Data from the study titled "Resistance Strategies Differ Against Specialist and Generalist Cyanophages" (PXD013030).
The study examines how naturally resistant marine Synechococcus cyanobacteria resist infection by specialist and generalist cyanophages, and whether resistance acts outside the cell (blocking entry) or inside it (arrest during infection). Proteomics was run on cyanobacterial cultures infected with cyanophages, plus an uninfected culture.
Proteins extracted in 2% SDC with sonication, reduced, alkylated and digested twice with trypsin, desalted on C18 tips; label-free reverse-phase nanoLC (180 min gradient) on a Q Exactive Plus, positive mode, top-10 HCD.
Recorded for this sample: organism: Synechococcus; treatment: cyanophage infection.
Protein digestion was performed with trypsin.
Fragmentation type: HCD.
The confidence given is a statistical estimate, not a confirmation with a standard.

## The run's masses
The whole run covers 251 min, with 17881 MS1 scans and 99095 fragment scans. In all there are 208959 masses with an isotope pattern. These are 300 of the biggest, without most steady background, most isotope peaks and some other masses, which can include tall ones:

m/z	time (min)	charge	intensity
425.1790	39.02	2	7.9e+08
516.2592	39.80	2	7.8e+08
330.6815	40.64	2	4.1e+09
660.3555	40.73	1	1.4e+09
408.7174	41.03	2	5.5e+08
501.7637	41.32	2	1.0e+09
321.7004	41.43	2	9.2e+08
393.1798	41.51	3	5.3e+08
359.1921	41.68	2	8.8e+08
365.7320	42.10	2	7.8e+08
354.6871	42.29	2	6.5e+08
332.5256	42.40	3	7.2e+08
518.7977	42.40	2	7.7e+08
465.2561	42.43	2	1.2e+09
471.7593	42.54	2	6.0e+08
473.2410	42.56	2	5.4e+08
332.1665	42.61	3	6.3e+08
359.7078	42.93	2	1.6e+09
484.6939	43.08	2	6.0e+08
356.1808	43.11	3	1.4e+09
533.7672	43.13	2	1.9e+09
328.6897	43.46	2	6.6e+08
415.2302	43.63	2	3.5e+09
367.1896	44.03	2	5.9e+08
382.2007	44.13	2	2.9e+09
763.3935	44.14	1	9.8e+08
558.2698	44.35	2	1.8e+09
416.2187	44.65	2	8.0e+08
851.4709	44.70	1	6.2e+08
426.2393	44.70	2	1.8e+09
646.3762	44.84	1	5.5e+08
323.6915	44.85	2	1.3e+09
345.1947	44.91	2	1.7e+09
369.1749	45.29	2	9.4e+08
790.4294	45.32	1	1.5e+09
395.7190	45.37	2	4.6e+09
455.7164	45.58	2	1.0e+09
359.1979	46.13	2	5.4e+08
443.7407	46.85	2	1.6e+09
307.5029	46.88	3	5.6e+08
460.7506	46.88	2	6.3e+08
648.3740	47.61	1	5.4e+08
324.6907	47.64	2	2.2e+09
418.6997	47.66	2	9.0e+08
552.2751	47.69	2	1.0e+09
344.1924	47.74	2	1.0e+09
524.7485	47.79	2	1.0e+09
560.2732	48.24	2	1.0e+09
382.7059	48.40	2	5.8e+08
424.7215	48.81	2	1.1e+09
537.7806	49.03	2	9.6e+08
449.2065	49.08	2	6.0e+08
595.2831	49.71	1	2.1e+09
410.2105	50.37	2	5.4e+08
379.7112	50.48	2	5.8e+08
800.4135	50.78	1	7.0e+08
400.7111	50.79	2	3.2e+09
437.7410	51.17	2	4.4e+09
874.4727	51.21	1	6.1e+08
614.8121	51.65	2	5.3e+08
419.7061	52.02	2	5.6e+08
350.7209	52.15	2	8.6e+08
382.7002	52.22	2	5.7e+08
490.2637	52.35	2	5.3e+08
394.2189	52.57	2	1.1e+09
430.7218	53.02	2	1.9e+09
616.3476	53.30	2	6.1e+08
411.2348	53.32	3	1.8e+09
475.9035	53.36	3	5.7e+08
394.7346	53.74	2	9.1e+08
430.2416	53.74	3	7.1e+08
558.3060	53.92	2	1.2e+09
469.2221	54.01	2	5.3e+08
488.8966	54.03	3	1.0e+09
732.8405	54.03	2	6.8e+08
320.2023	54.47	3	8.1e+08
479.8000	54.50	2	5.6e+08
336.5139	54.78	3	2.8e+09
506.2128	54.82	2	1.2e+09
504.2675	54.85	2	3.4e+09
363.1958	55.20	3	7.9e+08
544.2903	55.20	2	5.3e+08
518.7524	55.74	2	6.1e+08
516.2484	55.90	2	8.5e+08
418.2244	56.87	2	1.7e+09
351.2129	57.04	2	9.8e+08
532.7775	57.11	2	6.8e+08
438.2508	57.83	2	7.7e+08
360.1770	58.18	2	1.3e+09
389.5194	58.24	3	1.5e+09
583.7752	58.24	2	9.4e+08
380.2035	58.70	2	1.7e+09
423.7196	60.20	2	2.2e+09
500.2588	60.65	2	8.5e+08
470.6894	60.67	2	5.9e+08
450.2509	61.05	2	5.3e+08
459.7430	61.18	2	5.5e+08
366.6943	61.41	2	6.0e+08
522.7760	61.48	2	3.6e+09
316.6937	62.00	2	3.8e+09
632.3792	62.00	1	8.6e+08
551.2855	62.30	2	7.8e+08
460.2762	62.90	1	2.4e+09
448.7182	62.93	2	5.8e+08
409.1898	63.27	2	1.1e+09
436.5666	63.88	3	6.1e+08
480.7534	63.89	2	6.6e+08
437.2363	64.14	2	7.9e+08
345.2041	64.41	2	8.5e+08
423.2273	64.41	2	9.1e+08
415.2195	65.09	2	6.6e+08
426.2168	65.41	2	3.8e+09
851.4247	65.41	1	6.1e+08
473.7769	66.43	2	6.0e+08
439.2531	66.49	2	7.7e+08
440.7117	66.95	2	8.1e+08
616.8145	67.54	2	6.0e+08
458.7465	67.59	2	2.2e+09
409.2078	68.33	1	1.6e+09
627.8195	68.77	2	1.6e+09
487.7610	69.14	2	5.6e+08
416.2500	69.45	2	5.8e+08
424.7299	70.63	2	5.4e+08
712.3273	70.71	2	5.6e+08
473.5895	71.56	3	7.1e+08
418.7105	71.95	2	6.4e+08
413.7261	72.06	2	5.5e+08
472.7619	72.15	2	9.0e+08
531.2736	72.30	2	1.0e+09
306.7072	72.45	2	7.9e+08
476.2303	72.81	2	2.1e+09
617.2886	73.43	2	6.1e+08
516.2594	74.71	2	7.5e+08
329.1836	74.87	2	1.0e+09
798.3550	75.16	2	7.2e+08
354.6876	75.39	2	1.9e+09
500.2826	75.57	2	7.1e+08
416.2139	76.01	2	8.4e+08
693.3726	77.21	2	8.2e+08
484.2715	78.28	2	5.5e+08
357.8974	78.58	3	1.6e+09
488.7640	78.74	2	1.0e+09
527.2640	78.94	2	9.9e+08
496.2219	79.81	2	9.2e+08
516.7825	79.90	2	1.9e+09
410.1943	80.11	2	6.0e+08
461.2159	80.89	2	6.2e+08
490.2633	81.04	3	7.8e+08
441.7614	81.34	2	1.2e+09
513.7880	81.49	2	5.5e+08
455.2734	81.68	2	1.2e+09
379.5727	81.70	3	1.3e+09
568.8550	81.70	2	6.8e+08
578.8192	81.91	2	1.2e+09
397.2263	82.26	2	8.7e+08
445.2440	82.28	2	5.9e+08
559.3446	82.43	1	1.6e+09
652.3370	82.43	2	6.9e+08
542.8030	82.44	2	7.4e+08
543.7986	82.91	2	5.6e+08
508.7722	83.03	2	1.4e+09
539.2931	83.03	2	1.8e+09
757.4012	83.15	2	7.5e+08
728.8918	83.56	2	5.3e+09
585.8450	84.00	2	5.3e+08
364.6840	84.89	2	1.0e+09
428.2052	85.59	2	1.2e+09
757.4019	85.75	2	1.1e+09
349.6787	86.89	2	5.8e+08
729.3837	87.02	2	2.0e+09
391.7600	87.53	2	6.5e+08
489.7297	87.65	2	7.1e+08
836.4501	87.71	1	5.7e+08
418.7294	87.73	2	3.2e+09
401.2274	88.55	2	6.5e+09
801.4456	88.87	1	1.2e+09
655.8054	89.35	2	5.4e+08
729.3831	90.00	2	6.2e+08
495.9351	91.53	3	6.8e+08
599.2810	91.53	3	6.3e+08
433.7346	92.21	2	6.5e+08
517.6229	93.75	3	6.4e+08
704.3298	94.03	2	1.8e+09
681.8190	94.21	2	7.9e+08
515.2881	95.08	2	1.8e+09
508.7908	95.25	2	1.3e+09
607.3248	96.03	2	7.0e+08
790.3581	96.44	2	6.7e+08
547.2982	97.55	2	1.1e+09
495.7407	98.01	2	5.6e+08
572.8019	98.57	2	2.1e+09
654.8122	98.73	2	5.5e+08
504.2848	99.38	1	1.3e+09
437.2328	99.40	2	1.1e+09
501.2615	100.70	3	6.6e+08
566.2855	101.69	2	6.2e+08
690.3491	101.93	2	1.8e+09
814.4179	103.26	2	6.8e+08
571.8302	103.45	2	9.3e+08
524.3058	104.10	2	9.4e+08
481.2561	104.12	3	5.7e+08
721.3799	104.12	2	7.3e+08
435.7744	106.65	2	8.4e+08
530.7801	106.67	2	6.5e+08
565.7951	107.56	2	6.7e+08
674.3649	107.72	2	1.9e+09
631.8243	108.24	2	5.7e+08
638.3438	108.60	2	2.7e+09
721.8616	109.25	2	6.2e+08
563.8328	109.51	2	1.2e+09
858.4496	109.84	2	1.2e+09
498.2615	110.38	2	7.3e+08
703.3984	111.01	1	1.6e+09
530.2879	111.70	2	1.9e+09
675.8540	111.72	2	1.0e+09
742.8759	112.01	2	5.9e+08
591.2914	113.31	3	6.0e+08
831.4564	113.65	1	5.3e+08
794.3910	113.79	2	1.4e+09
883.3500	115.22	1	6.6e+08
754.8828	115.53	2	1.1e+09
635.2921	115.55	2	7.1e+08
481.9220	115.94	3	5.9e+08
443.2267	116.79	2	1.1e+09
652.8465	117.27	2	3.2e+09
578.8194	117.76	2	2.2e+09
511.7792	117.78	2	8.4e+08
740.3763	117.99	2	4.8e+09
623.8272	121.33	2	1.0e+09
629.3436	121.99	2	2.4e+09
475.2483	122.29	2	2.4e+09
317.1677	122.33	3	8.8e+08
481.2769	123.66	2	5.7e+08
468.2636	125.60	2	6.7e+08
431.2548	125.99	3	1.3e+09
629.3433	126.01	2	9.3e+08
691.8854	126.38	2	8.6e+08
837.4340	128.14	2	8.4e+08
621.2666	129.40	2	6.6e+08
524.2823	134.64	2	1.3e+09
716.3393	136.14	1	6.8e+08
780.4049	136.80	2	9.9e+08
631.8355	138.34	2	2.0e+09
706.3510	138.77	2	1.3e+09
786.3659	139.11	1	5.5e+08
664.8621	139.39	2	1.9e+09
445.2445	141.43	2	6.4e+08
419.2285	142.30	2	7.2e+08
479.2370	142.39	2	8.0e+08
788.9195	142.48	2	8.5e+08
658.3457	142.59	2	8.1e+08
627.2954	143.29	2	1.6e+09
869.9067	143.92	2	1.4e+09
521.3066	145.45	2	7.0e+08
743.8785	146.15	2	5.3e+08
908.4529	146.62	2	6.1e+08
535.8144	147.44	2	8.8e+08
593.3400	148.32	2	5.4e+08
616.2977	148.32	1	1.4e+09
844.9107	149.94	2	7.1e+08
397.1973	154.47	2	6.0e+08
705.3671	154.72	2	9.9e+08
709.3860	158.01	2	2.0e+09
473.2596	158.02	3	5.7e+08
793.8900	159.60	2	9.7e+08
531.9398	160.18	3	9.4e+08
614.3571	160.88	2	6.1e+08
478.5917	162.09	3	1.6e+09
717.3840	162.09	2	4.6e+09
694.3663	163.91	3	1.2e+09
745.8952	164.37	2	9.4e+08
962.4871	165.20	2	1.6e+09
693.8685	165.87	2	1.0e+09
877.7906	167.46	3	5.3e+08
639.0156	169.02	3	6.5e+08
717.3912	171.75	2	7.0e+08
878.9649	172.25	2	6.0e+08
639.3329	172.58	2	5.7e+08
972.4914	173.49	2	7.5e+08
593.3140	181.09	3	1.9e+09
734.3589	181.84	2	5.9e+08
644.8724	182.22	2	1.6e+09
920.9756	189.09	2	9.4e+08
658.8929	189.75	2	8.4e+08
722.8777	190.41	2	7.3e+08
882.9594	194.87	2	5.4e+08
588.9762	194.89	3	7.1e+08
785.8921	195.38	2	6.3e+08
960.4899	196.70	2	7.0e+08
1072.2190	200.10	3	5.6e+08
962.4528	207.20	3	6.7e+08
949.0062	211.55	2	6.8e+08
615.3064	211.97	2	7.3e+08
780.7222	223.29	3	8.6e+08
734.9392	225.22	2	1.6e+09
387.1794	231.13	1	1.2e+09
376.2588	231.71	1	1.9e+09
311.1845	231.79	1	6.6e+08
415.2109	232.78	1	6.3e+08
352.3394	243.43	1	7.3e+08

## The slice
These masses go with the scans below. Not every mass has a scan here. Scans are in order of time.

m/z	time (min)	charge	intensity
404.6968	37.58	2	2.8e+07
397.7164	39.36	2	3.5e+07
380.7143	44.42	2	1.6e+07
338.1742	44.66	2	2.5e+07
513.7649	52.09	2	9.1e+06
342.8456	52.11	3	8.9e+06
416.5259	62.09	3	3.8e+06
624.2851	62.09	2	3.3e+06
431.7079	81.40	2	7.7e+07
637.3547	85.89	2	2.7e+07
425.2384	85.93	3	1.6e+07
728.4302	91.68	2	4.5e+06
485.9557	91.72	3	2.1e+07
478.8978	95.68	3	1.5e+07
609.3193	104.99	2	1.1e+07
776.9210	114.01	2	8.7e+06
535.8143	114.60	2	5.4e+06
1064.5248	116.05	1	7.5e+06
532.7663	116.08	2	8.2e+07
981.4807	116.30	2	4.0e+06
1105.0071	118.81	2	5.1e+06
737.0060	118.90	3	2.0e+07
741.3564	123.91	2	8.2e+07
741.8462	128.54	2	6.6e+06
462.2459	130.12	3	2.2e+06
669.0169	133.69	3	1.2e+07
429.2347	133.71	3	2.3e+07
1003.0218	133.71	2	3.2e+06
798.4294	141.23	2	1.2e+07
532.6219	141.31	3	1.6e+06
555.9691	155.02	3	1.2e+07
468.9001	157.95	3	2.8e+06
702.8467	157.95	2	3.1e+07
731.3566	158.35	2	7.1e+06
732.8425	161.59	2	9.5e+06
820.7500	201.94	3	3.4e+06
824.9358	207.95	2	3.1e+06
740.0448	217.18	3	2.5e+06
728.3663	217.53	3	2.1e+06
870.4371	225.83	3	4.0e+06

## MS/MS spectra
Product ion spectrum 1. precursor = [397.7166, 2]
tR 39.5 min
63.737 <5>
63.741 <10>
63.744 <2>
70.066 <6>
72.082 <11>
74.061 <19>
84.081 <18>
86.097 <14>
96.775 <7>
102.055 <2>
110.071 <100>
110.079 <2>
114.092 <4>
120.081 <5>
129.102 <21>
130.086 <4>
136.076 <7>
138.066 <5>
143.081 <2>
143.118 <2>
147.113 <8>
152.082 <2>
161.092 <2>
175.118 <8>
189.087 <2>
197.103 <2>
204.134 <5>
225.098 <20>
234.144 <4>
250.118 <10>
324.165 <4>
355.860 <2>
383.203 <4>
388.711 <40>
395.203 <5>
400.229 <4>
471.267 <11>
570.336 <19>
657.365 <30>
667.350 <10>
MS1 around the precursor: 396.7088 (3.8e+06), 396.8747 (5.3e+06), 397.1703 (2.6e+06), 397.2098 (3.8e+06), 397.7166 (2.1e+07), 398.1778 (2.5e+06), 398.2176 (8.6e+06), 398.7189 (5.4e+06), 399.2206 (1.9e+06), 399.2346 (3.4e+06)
First choice: HSVAPQR
Estimated confidence: 0.98
Peak annotations:
70.066	imm(P)
72.082	imm(V)
110.071	imm(H)
175.118	y1
197.103	a2
225.098	b2
324.165	b3
383.203	y3-NH3
388.711	p-H2O²⁺
395.203	b4
400.229	y3
471.267	y4
570.336	y5
657.365	y6

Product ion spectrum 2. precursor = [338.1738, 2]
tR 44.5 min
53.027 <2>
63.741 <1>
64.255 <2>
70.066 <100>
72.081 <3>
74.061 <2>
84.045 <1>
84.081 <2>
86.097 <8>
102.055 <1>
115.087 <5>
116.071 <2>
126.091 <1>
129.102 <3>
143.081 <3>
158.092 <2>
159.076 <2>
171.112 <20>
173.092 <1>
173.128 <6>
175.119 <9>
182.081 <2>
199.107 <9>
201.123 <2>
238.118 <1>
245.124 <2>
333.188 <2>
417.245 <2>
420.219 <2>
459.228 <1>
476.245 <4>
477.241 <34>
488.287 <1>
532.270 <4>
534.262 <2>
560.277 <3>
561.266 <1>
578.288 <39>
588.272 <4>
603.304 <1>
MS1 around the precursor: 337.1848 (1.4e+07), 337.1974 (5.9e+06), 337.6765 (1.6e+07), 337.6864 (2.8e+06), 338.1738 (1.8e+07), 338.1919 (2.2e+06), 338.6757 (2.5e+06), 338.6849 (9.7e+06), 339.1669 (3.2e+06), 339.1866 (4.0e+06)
First choice: PTGSASR
Estimated confidence: 0.99
Peak annotations:
70.066	imm(P)
74.061	imm(T)
158.092	y1-NH3
159.076	TG internal
171.112	a2
175.119	y1
199.107	b2
238.118	b3-H2O
245.124	y2-NH3
333.188	y3
420.219	y4
459.228	y5-H2O
477.241	y5
560.277	y6-H2O
561.266	y6-NH3
578.288	y6

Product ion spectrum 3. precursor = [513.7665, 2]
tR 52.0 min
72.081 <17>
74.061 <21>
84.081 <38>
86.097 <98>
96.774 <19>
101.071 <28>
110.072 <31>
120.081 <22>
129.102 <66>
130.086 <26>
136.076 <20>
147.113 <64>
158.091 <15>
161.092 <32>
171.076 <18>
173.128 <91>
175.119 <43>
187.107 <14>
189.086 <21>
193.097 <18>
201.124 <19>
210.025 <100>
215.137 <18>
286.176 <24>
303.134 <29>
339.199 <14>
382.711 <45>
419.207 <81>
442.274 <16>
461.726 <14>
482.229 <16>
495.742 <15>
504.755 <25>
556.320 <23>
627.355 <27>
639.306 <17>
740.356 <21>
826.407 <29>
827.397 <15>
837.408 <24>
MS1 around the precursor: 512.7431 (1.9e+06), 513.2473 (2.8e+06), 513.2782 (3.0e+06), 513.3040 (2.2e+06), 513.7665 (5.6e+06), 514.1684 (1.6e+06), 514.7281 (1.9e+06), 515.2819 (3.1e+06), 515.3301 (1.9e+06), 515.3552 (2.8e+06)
First choice: FNHANPAVR with an M+1 precursor
Estimated confidence: 0.95
Peak annotations:
72.081	imm(V)
110.072	imm(H)
120.081	imm(F)
158.091	y1-NH3
175.119	y1
382.711	y7²⁺
442.274	y4
504.755	p-NH3²⁺
556.320	y5
627.355	y6

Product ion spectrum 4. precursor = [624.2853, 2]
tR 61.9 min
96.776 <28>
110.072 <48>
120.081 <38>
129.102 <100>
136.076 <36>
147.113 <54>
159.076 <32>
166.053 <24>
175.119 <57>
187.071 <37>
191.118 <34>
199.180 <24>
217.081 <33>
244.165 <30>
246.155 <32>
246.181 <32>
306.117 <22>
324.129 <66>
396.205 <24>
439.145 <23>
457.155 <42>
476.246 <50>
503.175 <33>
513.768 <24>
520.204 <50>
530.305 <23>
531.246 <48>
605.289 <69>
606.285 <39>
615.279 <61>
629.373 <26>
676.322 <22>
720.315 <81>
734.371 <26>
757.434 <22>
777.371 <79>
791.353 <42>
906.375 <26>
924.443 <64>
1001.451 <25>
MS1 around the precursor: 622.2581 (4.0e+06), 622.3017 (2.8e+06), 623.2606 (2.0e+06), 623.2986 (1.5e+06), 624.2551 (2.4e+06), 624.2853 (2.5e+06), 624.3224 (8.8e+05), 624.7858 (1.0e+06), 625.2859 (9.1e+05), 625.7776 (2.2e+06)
First choice: ADHFTAEEATR
Estimated confidence: 0.99
Peak annotations:
110.072	imm(H)
120.081	imm(F)
159.076	a2
175.119	y1
187.071	b2
306.117	b3-H2O
324.129	b3
476.246	y4
531.246	y9²⁺
605.289	y5
615.279	p-H2O²⁺
676.322	y6
777.371	y7
924.443	y8

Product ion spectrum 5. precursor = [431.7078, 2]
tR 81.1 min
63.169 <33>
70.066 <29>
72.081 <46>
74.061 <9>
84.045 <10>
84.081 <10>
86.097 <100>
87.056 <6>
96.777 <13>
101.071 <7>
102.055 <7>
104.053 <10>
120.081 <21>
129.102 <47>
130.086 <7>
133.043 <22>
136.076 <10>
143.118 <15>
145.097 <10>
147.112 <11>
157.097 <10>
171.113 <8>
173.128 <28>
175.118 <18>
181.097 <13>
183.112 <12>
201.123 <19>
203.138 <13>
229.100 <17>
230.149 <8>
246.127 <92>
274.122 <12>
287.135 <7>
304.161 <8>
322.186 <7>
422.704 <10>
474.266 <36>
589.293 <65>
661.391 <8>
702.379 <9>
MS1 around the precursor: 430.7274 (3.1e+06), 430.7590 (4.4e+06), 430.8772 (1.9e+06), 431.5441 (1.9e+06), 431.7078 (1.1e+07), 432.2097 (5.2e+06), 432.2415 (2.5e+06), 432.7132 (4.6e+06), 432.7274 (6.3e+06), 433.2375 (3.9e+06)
First choice: WSDGELR
Estimated confidence: 0.35
Also possible: something else (0.65)
Peak annotations:
84.045	imm(E-H2O)
86.097	imm(L/I)
102.055	imm(E)
175.118	y1
246.127	a2
274.122	b2
422.704	p-H2O²⁺
474.266	y4
589.293	y5

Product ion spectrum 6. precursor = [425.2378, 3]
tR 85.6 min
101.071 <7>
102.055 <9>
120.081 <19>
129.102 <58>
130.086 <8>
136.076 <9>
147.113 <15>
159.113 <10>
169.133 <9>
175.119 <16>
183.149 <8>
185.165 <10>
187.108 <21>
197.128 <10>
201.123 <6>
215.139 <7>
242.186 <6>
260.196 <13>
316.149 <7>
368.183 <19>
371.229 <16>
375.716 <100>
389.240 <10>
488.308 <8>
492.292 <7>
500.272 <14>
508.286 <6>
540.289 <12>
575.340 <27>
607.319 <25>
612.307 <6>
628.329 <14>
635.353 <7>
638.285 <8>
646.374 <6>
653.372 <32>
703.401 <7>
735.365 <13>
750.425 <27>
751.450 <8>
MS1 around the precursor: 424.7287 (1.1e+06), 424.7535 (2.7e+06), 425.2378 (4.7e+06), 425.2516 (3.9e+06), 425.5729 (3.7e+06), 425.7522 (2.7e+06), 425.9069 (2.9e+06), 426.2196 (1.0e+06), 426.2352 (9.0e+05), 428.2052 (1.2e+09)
First choice: KLEEAGASVELK
Estimated confidence: 0.99
Peak annotations:
102.055	imm(E)
129.102	y1-H2O
130.086	y1-NH3
147.113	y1
242.186	b2
260.196	y2
316.149	SVE internal
371.229	b3
389.240	y3
488.308	y4
500.272	b4
575.340	y5
628.329	b6
646.374	y6
703.401	y7

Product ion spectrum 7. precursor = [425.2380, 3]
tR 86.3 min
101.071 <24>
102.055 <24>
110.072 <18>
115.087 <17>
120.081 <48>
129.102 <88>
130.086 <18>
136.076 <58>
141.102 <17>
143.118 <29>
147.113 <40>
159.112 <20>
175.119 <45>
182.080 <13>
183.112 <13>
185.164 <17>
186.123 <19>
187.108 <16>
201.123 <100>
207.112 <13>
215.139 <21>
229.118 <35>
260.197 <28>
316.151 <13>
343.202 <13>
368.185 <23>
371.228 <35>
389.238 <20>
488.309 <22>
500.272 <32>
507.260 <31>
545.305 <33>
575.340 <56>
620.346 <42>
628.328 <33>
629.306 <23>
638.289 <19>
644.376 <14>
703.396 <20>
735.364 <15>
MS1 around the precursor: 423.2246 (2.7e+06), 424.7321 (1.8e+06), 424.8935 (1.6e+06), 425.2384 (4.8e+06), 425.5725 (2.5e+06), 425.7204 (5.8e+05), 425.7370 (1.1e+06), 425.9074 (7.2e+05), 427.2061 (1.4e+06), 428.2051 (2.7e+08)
Same precursor as scan 6. Recurring here: scan 6's b4, b6, y1, y2, y3, y4, y5 and y7.
First choice: KLEEAGASVELK
Estimated confidence: 0.99
Peak annotations:
102.055	imm(E)
129.102	y1-H2O
130.086	y1-NH3
147.113	y1
260.197	y2
316.151	SVE internal
371.228	b3
389.238	y3
488.309	y4
500.272	b4
575.340	y5
628.328	b6
703.396	y7

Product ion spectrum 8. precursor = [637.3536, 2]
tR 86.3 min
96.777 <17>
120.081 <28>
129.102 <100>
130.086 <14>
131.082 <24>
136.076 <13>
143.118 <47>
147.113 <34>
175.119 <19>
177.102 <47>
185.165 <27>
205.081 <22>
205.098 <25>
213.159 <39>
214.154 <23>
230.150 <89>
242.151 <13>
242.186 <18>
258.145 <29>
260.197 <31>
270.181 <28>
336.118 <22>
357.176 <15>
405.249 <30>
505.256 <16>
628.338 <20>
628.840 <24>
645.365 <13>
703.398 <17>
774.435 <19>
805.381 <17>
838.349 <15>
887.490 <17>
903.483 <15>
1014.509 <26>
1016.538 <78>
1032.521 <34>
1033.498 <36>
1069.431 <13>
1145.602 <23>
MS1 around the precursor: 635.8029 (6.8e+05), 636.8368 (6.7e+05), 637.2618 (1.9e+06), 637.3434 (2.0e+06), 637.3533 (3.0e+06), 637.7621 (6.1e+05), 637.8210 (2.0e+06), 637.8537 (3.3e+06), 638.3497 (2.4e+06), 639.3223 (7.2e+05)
Same neutral mass as scan 7, at another charge and at about the same time. Shared peaks include that scan's y1, y2 and y7.
First choice: KLEEAGASVELK
Estimated confidence: 0.99
Peak annotations:
129.102	y1-H2O
130.086	y1-NH3
147.113	y1
242.186	b2
258.145	ASV internal
260.197	y2
628.840	p-NH3²⁺
703.398	y7
774.435	y8
903.483	y9
1014.509	b10
1032.521	y10
1145.602	y11

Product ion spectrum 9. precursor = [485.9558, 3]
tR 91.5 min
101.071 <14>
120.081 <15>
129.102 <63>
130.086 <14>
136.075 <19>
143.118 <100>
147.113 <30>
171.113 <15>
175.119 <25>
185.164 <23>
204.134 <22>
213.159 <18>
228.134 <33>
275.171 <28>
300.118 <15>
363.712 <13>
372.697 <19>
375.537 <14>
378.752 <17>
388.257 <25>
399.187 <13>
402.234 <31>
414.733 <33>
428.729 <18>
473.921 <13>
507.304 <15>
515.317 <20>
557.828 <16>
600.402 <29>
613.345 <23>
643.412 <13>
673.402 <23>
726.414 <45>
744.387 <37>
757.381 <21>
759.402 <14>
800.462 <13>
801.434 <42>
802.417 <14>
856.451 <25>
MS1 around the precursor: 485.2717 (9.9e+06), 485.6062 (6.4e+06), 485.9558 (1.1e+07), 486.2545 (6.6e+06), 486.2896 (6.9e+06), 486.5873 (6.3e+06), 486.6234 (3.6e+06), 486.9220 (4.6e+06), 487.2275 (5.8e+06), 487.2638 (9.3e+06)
First choice: IKRDDEVIVIAGK
Estimated confidence: 0.99
Peak annotations:
129.102	y1-H2O
130.086	y1-NH3
147.113	y1
204.134	y2
275.171	y3
388.257	y4
428.729	b7²⁺
600.402	y6
757.381	b6
856.451	b7

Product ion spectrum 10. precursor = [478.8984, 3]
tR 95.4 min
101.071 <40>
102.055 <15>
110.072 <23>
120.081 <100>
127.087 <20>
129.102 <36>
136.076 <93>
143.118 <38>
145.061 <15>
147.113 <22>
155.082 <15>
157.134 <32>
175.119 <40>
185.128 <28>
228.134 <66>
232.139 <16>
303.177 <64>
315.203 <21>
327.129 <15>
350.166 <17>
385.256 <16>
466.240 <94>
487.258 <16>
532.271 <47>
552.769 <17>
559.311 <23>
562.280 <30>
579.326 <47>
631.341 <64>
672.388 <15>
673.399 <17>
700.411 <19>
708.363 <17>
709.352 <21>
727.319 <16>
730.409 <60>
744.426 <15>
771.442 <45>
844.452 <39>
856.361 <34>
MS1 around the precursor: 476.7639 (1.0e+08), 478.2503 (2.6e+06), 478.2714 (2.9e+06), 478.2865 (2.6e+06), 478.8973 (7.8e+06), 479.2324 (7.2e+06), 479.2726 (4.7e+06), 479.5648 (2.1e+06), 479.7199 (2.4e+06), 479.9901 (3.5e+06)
First choice: LGSHAELM[Oxidation]NAYGR
Estimated confidence: 0.60
Also possible: something else (0.40)
Peak annotations:
102.055	imm(E)
110.072	imm(H)
136.076	imm(Y)
143.118	a2
175.119	y1
232.139	y2
466.240	b5
708.363	b7
727.319	y6

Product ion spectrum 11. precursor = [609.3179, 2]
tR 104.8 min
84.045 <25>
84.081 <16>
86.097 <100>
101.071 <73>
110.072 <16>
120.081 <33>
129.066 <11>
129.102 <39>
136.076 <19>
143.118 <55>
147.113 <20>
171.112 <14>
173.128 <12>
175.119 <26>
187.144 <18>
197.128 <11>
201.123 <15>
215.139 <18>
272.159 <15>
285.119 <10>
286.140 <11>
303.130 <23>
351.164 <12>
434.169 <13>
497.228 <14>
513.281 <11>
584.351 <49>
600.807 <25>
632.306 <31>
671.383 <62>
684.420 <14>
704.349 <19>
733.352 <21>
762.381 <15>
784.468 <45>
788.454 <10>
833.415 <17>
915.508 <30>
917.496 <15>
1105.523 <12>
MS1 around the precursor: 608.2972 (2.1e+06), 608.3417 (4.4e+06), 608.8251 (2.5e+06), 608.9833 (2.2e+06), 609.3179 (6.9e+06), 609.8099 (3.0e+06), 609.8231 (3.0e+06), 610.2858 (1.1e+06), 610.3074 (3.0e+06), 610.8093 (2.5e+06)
First choice: SSQMLSPIAQR
Estimated confidence: 0.99
Peak annotations:
84.045	imm(Q-NH3)
86.097	imm(L/I)
101.071	imm(Q)
175.119	y1
285.119	b3-H2O
303.130	b3
434.169	b4
513.281	y9-H2O²⁺
584.351	y5
600.807	p-NH3²⁺
671.383	y6
784.468	y7
915.508	y8

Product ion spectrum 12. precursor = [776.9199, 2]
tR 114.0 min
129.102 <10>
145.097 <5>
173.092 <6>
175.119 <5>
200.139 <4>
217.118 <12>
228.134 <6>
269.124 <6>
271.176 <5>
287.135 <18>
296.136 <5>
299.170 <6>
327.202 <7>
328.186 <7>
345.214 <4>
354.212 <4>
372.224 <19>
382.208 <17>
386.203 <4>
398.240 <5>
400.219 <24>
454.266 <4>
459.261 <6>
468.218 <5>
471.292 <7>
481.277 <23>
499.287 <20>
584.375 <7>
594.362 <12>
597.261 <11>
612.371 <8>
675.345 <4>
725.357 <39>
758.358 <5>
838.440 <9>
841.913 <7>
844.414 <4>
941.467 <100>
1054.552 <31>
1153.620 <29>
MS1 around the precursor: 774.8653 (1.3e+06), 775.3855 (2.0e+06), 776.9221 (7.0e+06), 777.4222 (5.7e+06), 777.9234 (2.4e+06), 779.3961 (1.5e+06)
First choice: TAGGIVLPGNAQEKPT
Estimated confidence: 0.99
Peak annotations:
145.097	a2
173.092	b2
217.118	y2
228.134	GGI internal
269.124	b4-H2O
287.135	b4
299.170	AGGI internal
327.202	y3-H2O
328.186	y3-NH3
345.214	y3
372.224	a5
382.208	b5-H2O
386.203	QEK internal
400.219	b5
468.218	PGNAQ internal
471.292	a6
481.277	b6-H2O
499.287	b6
584.375	a7
594.362	b7-H2O
597.261	PGNAQE internal
612.371	b7
844.414	y8
941.467	y9
1054.552	y10
1153.620	y11

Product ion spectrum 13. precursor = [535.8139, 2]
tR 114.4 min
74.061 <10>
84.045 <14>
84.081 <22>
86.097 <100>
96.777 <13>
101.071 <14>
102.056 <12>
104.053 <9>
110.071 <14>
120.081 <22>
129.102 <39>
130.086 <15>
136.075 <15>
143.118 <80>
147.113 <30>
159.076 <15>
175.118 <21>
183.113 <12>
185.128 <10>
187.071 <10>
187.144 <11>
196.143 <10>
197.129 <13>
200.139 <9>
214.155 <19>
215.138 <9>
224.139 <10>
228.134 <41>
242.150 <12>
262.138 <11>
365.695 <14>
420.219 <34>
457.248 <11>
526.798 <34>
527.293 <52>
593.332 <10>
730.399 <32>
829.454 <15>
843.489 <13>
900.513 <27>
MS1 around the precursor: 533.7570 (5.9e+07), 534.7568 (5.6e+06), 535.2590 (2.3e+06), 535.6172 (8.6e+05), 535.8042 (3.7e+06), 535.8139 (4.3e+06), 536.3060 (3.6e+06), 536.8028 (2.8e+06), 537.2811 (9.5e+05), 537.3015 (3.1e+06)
First choice: [Carbamidomethyl]-IGIAADAVGVK
Estimated confidence: 0.35
Also possible: something else (0.65)
Peak annotations:
84.081	imm(K-NH3)
86.097	imm(L/I)
129.102	y1-H2O
130.086	y1-NH3
143.118	a1
147.113	y1
159.076	AD-CO internal
185.128	IA internal
187.071	AD internal
200.139	a2
228.134	b2
242.150	GIA internal
843.489	y9
900.513	y10

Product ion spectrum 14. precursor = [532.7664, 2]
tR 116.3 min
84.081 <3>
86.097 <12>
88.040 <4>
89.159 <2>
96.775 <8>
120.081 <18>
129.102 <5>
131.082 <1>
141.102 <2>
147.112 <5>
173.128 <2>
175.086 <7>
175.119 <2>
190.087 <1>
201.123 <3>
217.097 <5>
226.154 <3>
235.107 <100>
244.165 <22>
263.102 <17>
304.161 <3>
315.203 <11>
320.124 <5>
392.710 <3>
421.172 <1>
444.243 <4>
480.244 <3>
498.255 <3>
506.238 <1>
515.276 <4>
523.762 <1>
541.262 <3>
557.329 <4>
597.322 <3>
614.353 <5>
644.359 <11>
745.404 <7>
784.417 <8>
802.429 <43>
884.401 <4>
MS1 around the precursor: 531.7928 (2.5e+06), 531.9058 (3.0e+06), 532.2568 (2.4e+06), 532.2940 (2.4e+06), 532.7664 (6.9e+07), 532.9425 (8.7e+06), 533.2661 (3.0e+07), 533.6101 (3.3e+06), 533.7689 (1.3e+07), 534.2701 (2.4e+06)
First choice: DFGTSLEAPK
Estimated confidence: 0.99
Peak annotations:
84.081	imm(K-NH3)
86.097	imm(L/I)
88.040	a1
120.081	imm(F)
129.102	y1-H2O
147.112	y1
173.128	SL-CO internal
201.123	SL internal
226.154	y2-H2O
235.107	a2
244.165	y2
263.102	b2
315.203	y3
320.124	b3
392.710	y8-H2O²⁺
421.172	b4
444.243	y4
523.762	p-H2O²⁺
557.329	y5
644.359	y6
745.404	y7
784.417	y8-H2O
802.429	y8

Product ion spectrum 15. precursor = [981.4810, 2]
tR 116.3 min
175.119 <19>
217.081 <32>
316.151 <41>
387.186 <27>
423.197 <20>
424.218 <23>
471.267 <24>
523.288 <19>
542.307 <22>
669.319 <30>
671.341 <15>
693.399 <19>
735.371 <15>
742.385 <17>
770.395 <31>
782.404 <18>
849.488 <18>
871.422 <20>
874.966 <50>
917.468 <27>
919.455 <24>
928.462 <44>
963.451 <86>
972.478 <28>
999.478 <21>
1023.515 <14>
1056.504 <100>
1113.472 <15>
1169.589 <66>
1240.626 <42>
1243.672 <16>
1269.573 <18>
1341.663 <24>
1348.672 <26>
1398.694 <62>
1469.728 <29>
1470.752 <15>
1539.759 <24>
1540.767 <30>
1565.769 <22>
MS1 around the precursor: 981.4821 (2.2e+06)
First choice: unknown

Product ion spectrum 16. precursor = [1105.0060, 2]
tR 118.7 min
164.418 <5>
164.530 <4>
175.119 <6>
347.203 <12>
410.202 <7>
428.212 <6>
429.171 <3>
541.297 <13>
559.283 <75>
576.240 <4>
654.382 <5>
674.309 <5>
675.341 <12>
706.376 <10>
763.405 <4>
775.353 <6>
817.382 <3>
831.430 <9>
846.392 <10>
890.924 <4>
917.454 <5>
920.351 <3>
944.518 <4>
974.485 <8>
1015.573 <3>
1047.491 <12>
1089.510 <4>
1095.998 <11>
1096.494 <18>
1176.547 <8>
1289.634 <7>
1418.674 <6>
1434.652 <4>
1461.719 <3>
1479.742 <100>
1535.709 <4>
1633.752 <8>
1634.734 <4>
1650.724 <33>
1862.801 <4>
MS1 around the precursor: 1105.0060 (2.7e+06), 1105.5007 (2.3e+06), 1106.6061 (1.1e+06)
First choice: DGQQFSQELSDKATDPDTAR
Estimated confidence: 0.99
Peak annotations:
175.119	y1
347.203	y3
429.171	b4
559.283	y5
576.240	b5
674.309	y6
775.353	y7
817.382	y15²⁺
846.392	y8
890.924	y16²⁺
974.485	y9
1047.491	y19²⁺
1089.510	y10
1095.998	p-H2O²⁺
1096.494	p-NH3²⁺
1176.547	y11
1289.634	y12
1418.674	y13
1434.652	b13
1535.709	b14
1633.752	y15
1650.724	b15
1862.801	b17

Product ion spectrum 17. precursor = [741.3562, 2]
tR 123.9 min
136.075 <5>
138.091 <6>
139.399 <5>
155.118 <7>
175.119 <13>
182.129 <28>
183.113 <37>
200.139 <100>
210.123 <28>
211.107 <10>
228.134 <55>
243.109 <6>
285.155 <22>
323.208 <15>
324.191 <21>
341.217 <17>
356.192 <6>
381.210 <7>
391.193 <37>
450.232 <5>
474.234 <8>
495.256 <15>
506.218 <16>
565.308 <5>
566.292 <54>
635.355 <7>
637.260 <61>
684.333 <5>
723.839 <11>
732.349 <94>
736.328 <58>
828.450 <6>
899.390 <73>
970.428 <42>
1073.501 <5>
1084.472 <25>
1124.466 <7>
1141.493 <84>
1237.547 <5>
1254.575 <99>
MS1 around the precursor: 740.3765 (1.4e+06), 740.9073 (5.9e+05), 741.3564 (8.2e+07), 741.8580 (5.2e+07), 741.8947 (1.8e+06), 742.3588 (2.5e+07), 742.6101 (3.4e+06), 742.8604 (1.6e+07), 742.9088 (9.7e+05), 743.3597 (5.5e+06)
First choice: QVLGNAYVMDSER
Estimated confidence: 0.99
Peak annotations:
136.075	imm(Y)
175.119	y1
200.139	a2
210.123	b2-H2O
211.107	b2-NH3
228.134	b2
243.109	GNA internal
285.155	LGN internal
323.208	b3-H2O
324.191	b3-NH3
341.217	b3
356.192	LGNA internal
381.210	b4-NH3
391.193	y3
495.256	b5-NH3
506.218	y4
565.308	b6-H2O
566.292	b6-NH3
637.260	y5
732.349	p-H2O²⁺
736.328	y6
899.390	y7
970.428	y8
1073.501	b10-H2O
1084.472	y9
1124.466	y10-NH3
1141.493	y10
1237.547	y11-NH3
1254.575	y11

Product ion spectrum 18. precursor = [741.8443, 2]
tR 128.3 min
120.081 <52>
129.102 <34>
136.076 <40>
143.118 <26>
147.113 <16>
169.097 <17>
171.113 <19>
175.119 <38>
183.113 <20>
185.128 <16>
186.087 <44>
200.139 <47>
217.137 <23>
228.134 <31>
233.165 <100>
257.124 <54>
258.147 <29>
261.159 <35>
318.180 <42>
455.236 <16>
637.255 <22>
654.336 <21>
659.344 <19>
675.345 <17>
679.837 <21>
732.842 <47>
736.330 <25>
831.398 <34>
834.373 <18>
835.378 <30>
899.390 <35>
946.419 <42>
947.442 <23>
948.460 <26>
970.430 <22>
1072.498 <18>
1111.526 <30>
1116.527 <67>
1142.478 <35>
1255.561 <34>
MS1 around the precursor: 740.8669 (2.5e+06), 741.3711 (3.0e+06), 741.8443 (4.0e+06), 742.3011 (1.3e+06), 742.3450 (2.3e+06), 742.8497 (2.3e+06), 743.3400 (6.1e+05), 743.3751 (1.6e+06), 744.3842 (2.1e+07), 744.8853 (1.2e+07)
Relative to scan 17, this peptide measures about 0.98 Da heavier. The peaks in common include that scan's b2, y1, y5, y6, y7 and y8. Shifted by that mass: that scan's y10 to 1142.478, y11 to 1255.561.
First choice: QVLGN[Deamidated]AYVMDSER
Estimated confidence: 0.98
Peak annotations:
136.076	imm(Y)
175.119	y1
200.139	a2
228.134	b2
637.255	y5
732.842	p-H2O²⁺
736.330	y6
899.390	y7
970.430	y8
1142.478	y10
1255.561	y11

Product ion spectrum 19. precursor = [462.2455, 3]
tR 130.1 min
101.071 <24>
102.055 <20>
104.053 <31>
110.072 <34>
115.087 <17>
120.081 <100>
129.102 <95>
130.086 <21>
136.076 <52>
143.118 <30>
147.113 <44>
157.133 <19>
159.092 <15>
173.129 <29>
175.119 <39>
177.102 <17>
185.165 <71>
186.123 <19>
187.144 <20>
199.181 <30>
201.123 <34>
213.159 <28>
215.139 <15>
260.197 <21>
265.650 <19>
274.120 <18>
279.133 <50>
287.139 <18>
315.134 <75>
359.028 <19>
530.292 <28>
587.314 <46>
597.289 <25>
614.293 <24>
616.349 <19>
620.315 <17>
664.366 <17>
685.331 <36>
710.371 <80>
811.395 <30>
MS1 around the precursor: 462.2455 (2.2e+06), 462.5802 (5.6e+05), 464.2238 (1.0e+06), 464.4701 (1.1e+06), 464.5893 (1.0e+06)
First choice: HDLTFALGPAGTGK
Estimated confidence: 0.90
Peak annotations:
110.072	imm(H)
120.081	imm(F)
129.102	y1-H2O
130.086	y1-NH3
147.113	y1
186.123	y2-H2O
265.650	y6²⁺
530.292	y6
587.314	y7
614.293	b5
685.331	b6

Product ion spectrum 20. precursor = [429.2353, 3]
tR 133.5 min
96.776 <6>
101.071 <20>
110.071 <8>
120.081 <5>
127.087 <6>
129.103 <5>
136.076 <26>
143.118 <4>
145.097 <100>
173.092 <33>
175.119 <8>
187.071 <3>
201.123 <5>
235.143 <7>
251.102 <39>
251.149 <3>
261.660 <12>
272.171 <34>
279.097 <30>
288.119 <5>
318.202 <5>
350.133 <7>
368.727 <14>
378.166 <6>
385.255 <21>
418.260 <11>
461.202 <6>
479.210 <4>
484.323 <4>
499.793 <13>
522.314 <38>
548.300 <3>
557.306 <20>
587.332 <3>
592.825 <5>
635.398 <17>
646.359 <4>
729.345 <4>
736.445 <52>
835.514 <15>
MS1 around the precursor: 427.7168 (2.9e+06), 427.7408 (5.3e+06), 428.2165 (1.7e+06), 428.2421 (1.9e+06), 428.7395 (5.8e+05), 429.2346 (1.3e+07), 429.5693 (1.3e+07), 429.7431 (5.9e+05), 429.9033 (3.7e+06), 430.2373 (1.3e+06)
First choice: TADYVTLHIPR
Estimated confidence: 0.99
Peak annotations:
110.071	imm(H)
136.076	imm(Y)
145.097	a2
173.092	b2
175.119	y1
187.071	AD internal
201.123	VT internal
251.102	DY-CO internal
251.149	LH internal
261.660	y4²⁺
272.171	y2
279.097	DY internal
288.119	b3
318.202	y5²⁺
350.133	ADY internal
368.727	y6²⁺
378.166	DYV internal
385.255	y3
418.260	y7²⁺
479.210	DYVT internal
499.793	y8²⁺
522.314	y4
548.300	y9-H2O²⁺
557.306	y9²⁺
592.825	y10²⁺
635.398	y5
736.445	y6
835.514	y7

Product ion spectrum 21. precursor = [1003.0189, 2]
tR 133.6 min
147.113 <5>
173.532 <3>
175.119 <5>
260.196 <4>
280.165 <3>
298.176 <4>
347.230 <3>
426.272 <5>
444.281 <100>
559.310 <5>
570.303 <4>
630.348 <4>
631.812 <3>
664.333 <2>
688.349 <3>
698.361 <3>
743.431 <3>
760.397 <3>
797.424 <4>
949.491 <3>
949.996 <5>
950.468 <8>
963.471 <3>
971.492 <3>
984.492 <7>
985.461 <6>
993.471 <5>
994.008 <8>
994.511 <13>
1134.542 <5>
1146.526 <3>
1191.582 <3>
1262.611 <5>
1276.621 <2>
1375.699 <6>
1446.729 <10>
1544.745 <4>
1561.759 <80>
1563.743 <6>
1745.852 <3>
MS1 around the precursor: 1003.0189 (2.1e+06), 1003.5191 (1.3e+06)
First choice: RVNAEQVSSYGALADPSLK
Estimated confidence: 0.99
Peak annotations:
147.113	y1
260.196	y2
280.165	PSL-H2O internal
298.176	PSL internal
347.230	y3
426.272	y4-H2O
444.281	y4
559.310	y5
570.303	b5
630.348	y6
631.812	b12²⁺
688.349	b13²⁺
698.361	b6
743.431	y7
797.424	b7
971.492	b9
994.008	p-H2O²⁺
994.511	p-NH3²⁺
1134.542	b10
1191.582	b11
1262.611	b12
1375.699	b13
1446.729	b14
1544.745	b15-NH3
1561.759	b15
1745.852	b17

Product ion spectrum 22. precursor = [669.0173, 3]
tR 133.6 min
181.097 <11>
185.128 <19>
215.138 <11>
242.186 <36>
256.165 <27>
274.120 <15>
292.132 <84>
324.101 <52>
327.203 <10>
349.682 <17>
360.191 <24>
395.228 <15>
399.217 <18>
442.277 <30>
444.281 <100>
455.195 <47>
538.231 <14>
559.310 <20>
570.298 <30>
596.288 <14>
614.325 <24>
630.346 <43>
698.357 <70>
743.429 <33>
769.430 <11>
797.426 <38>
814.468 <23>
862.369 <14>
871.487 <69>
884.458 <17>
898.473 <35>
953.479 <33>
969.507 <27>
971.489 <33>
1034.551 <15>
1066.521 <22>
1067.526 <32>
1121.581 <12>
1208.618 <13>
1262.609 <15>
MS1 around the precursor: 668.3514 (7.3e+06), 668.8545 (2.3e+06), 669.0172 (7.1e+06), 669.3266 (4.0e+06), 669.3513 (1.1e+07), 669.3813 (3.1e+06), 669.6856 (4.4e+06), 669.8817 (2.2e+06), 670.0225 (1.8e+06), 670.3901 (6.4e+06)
The same neutral mass as scan 21, in a different charge state and at about the same time. Recurring here: scan 21's b6, b7, b9, b12, y4, y5, y6 and y7.
First choice: RVNAEQVSSYGALADPSLK
Estimated confidence: 0.99
Peak annotations:
185.128	AL internal
242.186	y2-H2O
256.165	ALA internal
292.132	YGA internal
349.682	b6²⁺
399.217	b7²⁺
444.281	y4
559.310	y5
570.298	b5
596.288	b11²⁺
630.346	y6
698.357	b6
743.429	y7
769.430	a7
797.426	b7
814.468	y8
871.487	y9
884.458	b8
953.479	b9-H2O
971.489	b9
1034.551	y10
1121.581	y11
1208.618	y12
1262.609	b12

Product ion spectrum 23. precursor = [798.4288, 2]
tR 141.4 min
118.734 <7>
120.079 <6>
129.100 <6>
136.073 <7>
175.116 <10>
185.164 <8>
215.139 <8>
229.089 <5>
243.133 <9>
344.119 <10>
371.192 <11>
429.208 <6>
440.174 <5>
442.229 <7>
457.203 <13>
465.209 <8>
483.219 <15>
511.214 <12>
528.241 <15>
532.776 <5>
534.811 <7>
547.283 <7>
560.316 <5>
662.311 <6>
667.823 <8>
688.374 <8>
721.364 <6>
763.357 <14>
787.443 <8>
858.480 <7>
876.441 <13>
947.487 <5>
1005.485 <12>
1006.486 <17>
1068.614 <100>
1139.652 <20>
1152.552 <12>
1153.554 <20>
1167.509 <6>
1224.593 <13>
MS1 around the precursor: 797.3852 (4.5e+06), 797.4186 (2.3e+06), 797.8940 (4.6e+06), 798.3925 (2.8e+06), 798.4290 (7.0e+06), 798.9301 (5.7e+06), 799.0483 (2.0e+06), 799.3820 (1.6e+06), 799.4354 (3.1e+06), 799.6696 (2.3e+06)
First choice: DGGNLAPLAVQGQSLR
Estimated confidence: 0.99
Peak annotations:
344.119	b4
429.208	a5
440.174	b5-NH3
457.203	b5
511.214	b6-NH3
528.241	b6
534.811	y10²⁺
560.316	y5
688.374	y6
787.443	y7
858.480	y8
1068.614	y10
1139.652	y11
Likely interfering peptide: LEQAFELTDATAER (2+), giving b2 243.133, b3 371.192, b4 442.229, y5 547.283, y6 662.311, y7 763.357, y8 876.441, y9 1005.485, y10 1152.552

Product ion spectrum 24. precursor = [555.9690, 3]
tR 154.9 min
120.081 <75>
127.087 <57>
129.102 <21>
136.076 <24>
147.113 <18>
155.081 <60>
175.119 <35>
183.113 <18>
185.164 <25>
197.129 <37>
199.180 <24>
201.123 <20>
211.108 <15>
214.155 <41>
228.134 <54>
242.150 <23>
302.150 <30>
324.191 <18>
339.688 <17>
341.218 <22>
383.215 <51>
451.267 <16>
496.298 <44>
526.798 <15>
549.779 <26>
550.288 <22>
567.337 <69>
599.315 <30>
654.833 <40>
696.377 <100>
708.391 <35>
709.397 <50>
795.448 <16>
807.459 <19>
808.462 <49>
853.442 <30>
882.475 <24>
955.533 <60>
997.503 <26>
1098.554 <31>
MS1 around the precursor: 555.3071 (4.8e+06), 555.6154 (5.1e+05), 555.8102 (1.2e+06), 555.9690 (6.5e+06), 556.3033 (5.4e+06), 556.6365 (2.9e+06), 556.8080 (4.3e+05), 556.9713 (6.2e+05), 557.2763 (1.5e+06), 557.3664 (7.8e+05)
First choice: QLVQVTDSVEALAHR
Estimated confidence: 0.99
Peak annotations:
175.119	y1
183.113	VT-H2O internal
201.123	VT internal
214.155	a2
228.134	VQ internal
242.150	b2
324.191	b3-NH3
339.688	y6-H2O²⁺
341.218	b3
383.215	y3
451.267	b4-H2O
496.298	y4
549.779	y10²⁺
550.288	p-NH3³⁺
567.337	y5
599.315	y11²⁺
654.833	y12-NH3²⁺
696.377	y6
795.448	y7
853.442	b8-H2O
882.475	y8
997.503	y9
1098.554	y10

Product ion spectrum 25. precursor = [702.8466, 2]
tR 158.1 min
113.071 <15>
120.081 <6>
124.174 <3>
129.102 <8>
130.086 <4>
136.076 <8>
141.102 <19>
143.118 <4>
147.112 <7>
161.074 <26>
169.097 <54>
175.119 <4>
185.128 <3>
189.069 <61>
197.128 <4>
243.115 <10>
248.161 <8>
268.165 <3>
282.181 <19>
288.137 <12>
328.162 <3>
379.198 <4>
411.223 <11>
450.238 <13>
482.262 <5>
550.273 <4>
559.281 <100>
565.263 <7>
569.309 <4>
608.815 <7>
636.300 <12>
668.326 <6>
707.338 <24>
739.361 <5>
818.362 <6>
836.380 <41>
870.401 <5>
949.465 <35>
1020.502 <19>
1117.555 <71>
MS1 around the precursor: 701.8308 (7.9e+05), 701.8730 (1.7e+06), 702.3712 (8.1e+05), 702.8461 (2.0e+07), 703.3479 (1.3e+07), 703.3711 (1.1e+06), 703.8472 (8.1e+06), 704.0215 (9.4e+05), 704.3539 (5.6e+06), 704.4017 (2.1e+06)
First choice: GMVPAIEAADAMTK
Estimated confidence: 0.99
Peak annotations:
129.102	y1-H2O
130.086	y1-NH3
141.102	PA-CO internal
147.112	y1
161.074	a2
169.097	PA internal
185.128	AI internal
189.069	b2
197.128	VP internal
248.161	y2
268.165	VPA internal
282.181	PAI internal
288.137	b3
379.198	y3
411.223	PAIE internal
450.238	y4
482.262	PAIEA internal
550.273	y11-H2O²⁺
559.281	y11²⁺
565.263	y5
569.309	b6
608.815	y12²⁺
636.300	y6
707.338	y7
836.380	y8
949.465	y9
1020.502	y10
1117.555	y11

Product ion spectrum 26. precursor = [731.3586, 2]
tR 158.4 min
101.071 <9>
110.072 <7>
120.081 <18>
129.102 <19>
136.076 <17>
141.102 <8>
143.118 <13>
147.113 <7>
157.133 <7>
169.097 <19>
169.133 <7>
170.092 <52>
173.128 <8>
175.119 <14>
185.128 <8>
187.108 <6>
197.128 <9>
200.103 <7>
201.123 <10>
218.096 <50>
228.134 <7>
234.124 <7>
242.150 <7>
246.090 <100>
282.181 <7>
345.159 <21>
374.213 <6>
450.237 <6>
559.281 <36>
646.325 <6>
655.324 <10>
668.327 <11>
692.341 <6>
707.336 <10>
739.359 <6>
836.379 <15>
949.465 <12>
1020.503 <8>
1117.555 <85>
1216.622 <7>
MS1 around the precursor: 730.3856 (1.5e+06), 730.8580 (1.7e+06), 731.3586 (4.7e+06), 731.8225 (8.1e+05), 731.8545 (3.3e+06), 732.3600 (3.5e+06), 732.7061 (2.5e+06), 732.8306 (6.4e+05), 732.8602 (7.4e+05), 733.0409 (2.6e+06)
Against scan 25, this peptide measures about 57.02 Da heavier. Shared peaks include that scan's y1, y4, y7, y8, y9, y10, y11 and y11²⁺. Moved by the same mass: that scan's b2 to 246.090, b3 to 345.159.
First choice: [Carbamidomethyl]-GMVPAIEAADAMTK
Estimated confidence: 0.50
Also possible: GM[Carbamidomethyl]VPAIEAADAMTK (0.20); something else (0.30)
Peak annotations (best match):
129.102	y1-H2O
141.102	PA-CO internal
147.113	y1
157.133	AI-CO internal
169.097	PA internal
169.133	VP-CO internal
185.128	AI internal
197.128	VP internal
218.096	a2
246.090	b2
282.181	PAI internal
345.159	b3
450.237	y4
559.281	y11²⁺
707.336	y7
836.379	y8
949.465	y9
1020.503	y10
1117.555	y11
1216.622	y12

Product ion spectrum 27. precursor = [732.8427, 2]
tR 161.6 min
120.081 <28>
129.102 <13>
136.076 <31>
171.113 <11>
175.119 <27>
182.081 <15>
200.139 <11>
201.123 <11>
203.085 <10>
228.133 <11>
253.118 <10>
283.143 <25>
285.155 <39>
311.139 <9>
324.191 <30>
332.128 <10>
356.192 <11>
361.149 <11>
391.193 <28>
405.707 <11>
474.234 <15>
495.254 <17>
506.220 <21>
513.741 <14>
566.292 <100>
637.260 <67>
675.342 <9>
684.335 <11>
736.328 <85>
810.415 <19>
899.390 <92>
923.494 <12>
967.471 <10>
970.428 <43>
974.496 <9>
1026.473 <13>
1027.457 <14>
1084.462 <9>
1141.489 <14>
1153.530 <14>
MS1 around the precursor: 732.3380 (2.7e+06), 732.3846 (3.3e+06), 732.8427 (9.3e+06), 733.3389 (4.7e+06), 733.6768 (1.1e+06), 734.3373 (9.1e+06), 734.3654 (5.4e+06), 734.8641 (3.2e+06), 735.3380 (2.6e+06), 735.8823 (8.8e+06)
Compared with scan 17, this peptide measures about 17.03 Da lighter. The peaks in common include scan 17's y3, y4, y5, y6, y7, y8, y9 and y10. Moved by the same mass: that scan's b3 to 324.191.
First choice: [Gln->pyro-Glu]-QVLGNAYVMDSER
Estimated confidence: 0.99
Peak annotations:
136.076	imm(Y)
171.113	LG internal
175.119	y1
285.155	LGN internal
324.191	b3
356.192	LGNA internal
391.193	y3
495.254	b5
506.220	y4
566.292	b6
637.260	y5
736.328	y6
810.415	b8-H2O
899.390	y7
970.428	y8
1084.462	y9
1141.489	y10

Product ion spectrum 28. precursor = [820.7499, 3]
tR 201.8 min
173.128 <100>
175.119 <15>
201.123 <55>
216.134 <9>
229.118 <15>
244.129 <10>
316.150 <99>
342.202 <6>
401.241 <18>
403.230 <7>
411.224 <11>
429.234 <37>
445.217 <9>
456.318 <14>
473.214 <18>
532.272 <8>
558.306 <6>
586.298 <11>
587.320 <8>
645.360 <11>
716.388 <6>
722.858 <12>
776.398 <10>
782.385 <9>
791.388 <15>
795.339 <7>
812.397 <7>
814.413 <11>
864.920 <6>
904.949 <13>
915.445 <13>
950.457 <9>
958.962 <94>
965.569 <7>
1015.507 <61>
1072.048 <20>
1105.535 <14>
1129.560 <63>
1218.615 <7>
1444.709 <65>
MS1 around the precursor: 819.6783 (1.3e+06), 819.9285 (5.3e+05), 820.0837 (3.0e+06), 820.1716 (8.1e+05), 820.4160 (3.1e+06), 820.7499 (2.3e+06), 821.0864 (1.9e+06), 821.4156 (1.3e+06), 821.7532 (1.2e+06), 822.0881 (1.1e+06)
First choice: SLDLISTFHPELGSGQMLEVER with an M+2 precursor
Estimated confidence: 0.99
Peak annotations:
173.128	a2
175.119	y1
201.123	b2
229.118	LD internal
316.150	b3
342.202	LDL internal
401.241	a4
403.230	y3
411.224	b4-H2O
429.234	b4
473.214	STFH internal
532.272	y4
645.360	y5
722.858	y13²⁺
776.398	y6
782.385	y14-H2O²⁺
791.388	y14²⁺
814.413	p-NH3³⁺
864.920	y15²⁺
915.445	y16²⁺
950.457	y17-NH3²⁺
958.962	y17²⁺
1015.507	y18²⁺
1072.048	y19²⁺
1105.535	y10
1129.560	y20²⁺
1218.615	y11
1444.709	y13

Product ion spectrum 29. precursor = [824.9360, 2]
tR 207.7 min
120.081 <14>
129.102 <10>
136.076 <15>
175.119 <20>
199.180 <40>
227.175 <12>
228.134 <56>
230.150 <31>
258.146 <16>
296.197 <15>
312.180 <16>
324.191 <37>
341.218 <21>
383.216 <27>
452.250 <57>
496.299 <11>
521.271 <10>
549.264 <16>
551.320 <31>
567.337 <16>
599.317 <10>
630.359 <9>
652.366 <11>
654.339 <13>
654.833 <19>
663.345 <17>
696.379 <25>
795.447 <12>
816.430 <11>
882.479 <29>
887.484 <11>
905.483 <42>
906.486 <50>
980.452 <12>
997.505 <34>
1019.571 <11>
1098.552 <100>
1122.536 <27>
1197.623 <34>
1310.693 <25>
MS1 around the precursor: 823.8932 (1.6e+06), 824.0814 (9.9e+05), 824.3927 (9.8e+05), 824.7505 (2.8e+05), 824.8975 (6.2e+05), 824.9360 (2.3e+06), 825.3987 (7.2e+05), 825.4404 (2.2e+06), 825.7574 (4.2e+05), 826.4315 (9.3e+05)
Against scan 24, this peptide measures about 17.03 Da lighter. Recurring here: scan 24's y4, y5, y6, y7, y8, y9, y10 and y11²⁺. Shifted by that mass: that scan's b3 to 324.191.
First choice: [Gln->pyro-Glu]-QLVQVTDSVEALAHR
Estimated confidence: 0.99
Peak annotations:
175.119	y1
228.134	VQ internal
296.197	a3
312.180	y2
324.191	b3
341.218	LVQ internal
383.216	y3
452.250	b4
496.299	y4
551.320	b5
567.337	y5
599.317	y11²⁺
652.366	b6
654.339	y12-H2O²⁺
654.833	y12-NH3²⁺
663.345	y12²⁺
696.379	y6
795.447	y7
816.430	p-NH3²⁺
882.479	y8
997.505	y9
1098.552	y10
1197.623	y11

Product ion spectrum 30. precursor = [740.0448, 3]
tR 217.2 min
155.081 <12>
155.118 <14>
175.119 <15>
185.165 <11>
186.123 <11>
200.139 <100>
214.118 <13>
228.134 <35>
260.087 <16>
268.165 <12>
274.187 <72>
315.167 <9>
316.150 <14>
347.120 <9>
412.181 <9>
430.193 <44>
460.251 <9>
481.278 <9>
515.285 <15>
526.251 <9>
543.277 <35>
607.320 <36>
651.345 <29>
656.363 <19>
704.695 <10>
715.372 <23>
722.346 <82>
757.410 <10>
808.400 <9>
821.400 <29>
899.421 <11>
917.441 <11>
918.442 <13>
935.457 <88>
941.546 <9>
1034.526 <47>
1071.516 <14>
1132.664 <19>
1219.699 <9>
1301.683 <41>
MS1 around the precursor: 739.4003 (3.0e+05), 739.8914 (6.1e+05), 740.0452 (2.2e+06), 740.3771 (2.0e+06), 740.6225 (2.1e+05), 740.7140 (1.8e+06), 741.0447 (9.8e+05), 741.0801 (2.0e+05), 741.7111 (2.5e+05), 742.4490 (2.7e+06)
First choice: [Carbamidomethyl]-GISDIITC[Carbamidomethyl]PGLVNVDFADVR
Estimated confidence: 0.70
Also possible: something else (0.30)
Peak annotations:
155.081	PG internal
175.119	y1
186.123	VN-CO internal
200.139	a2
214.118	VN internal
228.134	b2
268.165	PGL internal
274.187	y2
315.167	b3
316.150	ISD internal
412.181	b4-H2O
430.193	b4
460.251	y4
481.278	PGLVN internal
515.285	a5
543.277	b5
607.320	y5
651.345	y12²⁺
656.363	b6
722.346	y6
757.410	b7
899.421	b8-H2O
917.441	b8
935.457	y8
1034.526	y9
1071.516	b10
1301.683	y12

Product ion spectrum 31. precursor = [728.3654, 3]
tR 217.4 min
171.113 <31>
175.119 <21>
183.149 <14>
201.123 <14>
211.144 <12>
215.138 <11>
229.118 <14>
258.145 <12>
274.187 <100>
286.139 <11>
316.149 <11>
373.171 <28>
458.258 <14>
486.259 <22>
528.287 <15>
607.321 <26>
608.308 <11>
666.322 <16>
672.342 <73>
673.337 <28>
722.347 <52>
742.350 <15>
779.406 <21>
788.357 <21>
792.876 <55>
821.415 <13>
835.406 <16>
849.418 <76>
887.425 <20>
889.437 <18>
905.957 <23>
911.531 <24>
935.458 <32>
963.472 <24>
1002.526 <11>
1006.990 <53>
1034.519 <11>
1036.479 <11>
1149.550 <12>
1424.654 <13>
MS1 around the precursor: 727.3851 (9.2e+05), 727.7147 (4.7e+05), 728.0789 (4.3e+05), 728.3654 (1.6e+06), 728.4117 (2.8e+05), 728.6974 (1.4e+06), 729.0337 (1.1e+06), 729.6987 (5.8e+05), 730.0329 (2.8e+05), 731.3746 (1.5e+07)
First choice: unassigned

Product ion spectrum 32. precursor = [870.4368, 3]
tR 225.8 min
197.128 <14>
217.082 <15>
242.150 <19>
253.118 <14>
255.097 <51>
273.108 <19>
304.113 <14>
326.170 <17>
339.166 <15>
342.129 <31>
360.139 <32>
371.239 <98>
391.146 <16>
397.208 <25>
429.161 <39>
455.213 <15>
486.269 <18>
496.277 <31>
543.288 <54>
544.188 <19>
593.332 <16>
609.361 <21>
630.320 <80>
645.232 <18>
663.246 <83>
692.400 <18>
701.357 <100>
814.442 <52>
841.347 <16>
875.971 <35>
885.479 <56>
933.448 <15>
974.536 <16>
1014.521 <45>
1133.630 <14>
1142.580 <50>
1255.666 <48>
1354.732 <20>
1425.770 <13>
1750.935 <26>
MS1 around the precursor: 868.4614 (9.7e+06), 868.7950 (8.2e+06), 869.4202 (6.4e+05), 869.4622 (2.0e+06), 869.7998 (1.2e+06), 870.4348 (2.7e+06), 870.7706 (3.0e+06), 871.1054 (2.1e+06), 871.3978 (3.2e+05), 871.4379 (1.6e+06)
First choice: [Acetyl]-TESSDTPVPDLAVLQEAIASGDPVR
Estimated confidence: 0.99
Peak annotations:
197.128	PV internal
217.082	ES internal
242.150	LQ internal
255.097	b2-H2O
273.108	b2
304.113	ESS internal
326.170	PDL internal
342.129	b3-H2O
360.139	b3
371.239	y3
391.146	SSDT internal
397.208	PDLA internal
429.161	b4-H2O
486.269	y4
496.277	PDLAV internal
543.288	y5
544.188	b5-H2O
593.332	PVPDLA internal
609.361	PDLAVL internal
630.320	y6
645.232	b6-H2O
663.246	b6
701.357	y7
814.442	y8
875.971	y17²⁺
885.479	y9
1014.521	y10
1142.580	y11
1255.666	y12
1354.732	y13
1425.770	y14
1750.935	y17

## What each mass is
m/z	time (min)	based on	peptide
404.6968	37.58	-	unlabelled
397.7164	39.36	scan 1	HSVAPQR
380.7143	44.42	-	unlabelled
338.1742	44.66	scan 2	PTGSASR
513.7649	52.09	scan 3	FNHANPAVR with an M+1 precursor
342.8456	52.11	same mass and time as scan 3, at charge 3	FNHANPAVR with an M+1 precursor
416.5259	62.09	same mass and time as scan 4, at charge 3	ADHFTAEEATR
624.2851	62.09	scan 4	ADHFTAEEATR
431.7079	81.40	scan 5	WSDGELR (only a guess)
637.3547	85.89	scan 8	KLEEAGASVELK
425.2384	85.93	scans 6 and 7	KLEEAGASVELK
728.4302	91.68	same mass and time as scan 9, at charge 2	IKRDDEVIVIAGK
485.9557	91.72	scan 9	IKRDDEVIVIAGK
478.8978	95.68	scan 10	LGSHAELM[Oxidation]NAYGR (uncertain)
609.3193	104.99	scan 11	SSQMLSPIAQR
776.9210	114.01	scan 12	TAGGIVLPGNAQEKPT
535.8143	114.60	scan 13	[Carbamidomethyl]-IGIAADAVGVK (only a guess)
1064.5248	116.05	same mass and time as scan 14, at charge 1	DFGTSLEAPK
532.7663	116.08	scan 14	DFGTSLEAPK
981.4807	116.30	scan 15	unlabelled
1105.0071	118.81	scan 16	DGQQFSQELSDKATDPDTAR
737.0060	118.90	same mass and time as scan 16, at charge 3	DGQQFSQELSDKATDPDTAR
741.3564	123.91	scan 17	QVLGNAYVMDSER
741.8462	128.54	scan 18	QVLGN[Deamidated]AYVMDSER
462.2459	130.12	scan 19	HDLTFALGPAGTGK
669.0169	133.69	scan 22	RVNAEQVSSYGALADPSLK
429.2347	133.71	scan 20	TADYVTLHIPR
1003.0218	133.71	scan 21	RVNAEQVSSYGALADPSLK
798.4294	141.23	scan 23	DGGNLAPLAVQGQSLR
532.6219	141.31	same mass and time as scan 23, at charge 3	DGGNLAPLAVQGQSLR
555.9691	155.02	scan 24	QLVQVTDSVEALAHR
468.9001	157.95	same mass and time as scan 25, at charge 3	GMVPAIEAADAMTK
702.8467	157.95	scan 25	GMVPAIEAADAMTK
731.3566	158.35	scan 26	[Carbamidomethyl]-GMVPAIEAADAMTK (uncertain)
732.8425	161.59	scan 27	[Gln->pyro-Glu]-QVLGNAYVMDSER
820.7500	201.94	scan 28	SLDLISTFHPELGSGQMLEVER with an M+2 precursor
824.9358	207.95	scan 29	[Gln->pyro-Glu]-QLVQVTDSVEALAHR
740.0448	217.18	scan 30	[Carbamidomethyl]-GISDIITC[Carbamidomethyl]PGLVNVDFADVR (uncertain)
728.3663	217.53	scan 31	unlabelled
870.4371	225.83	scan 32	[Acetyl]-TESSDTPVPDLAVLQEAIASGDPVR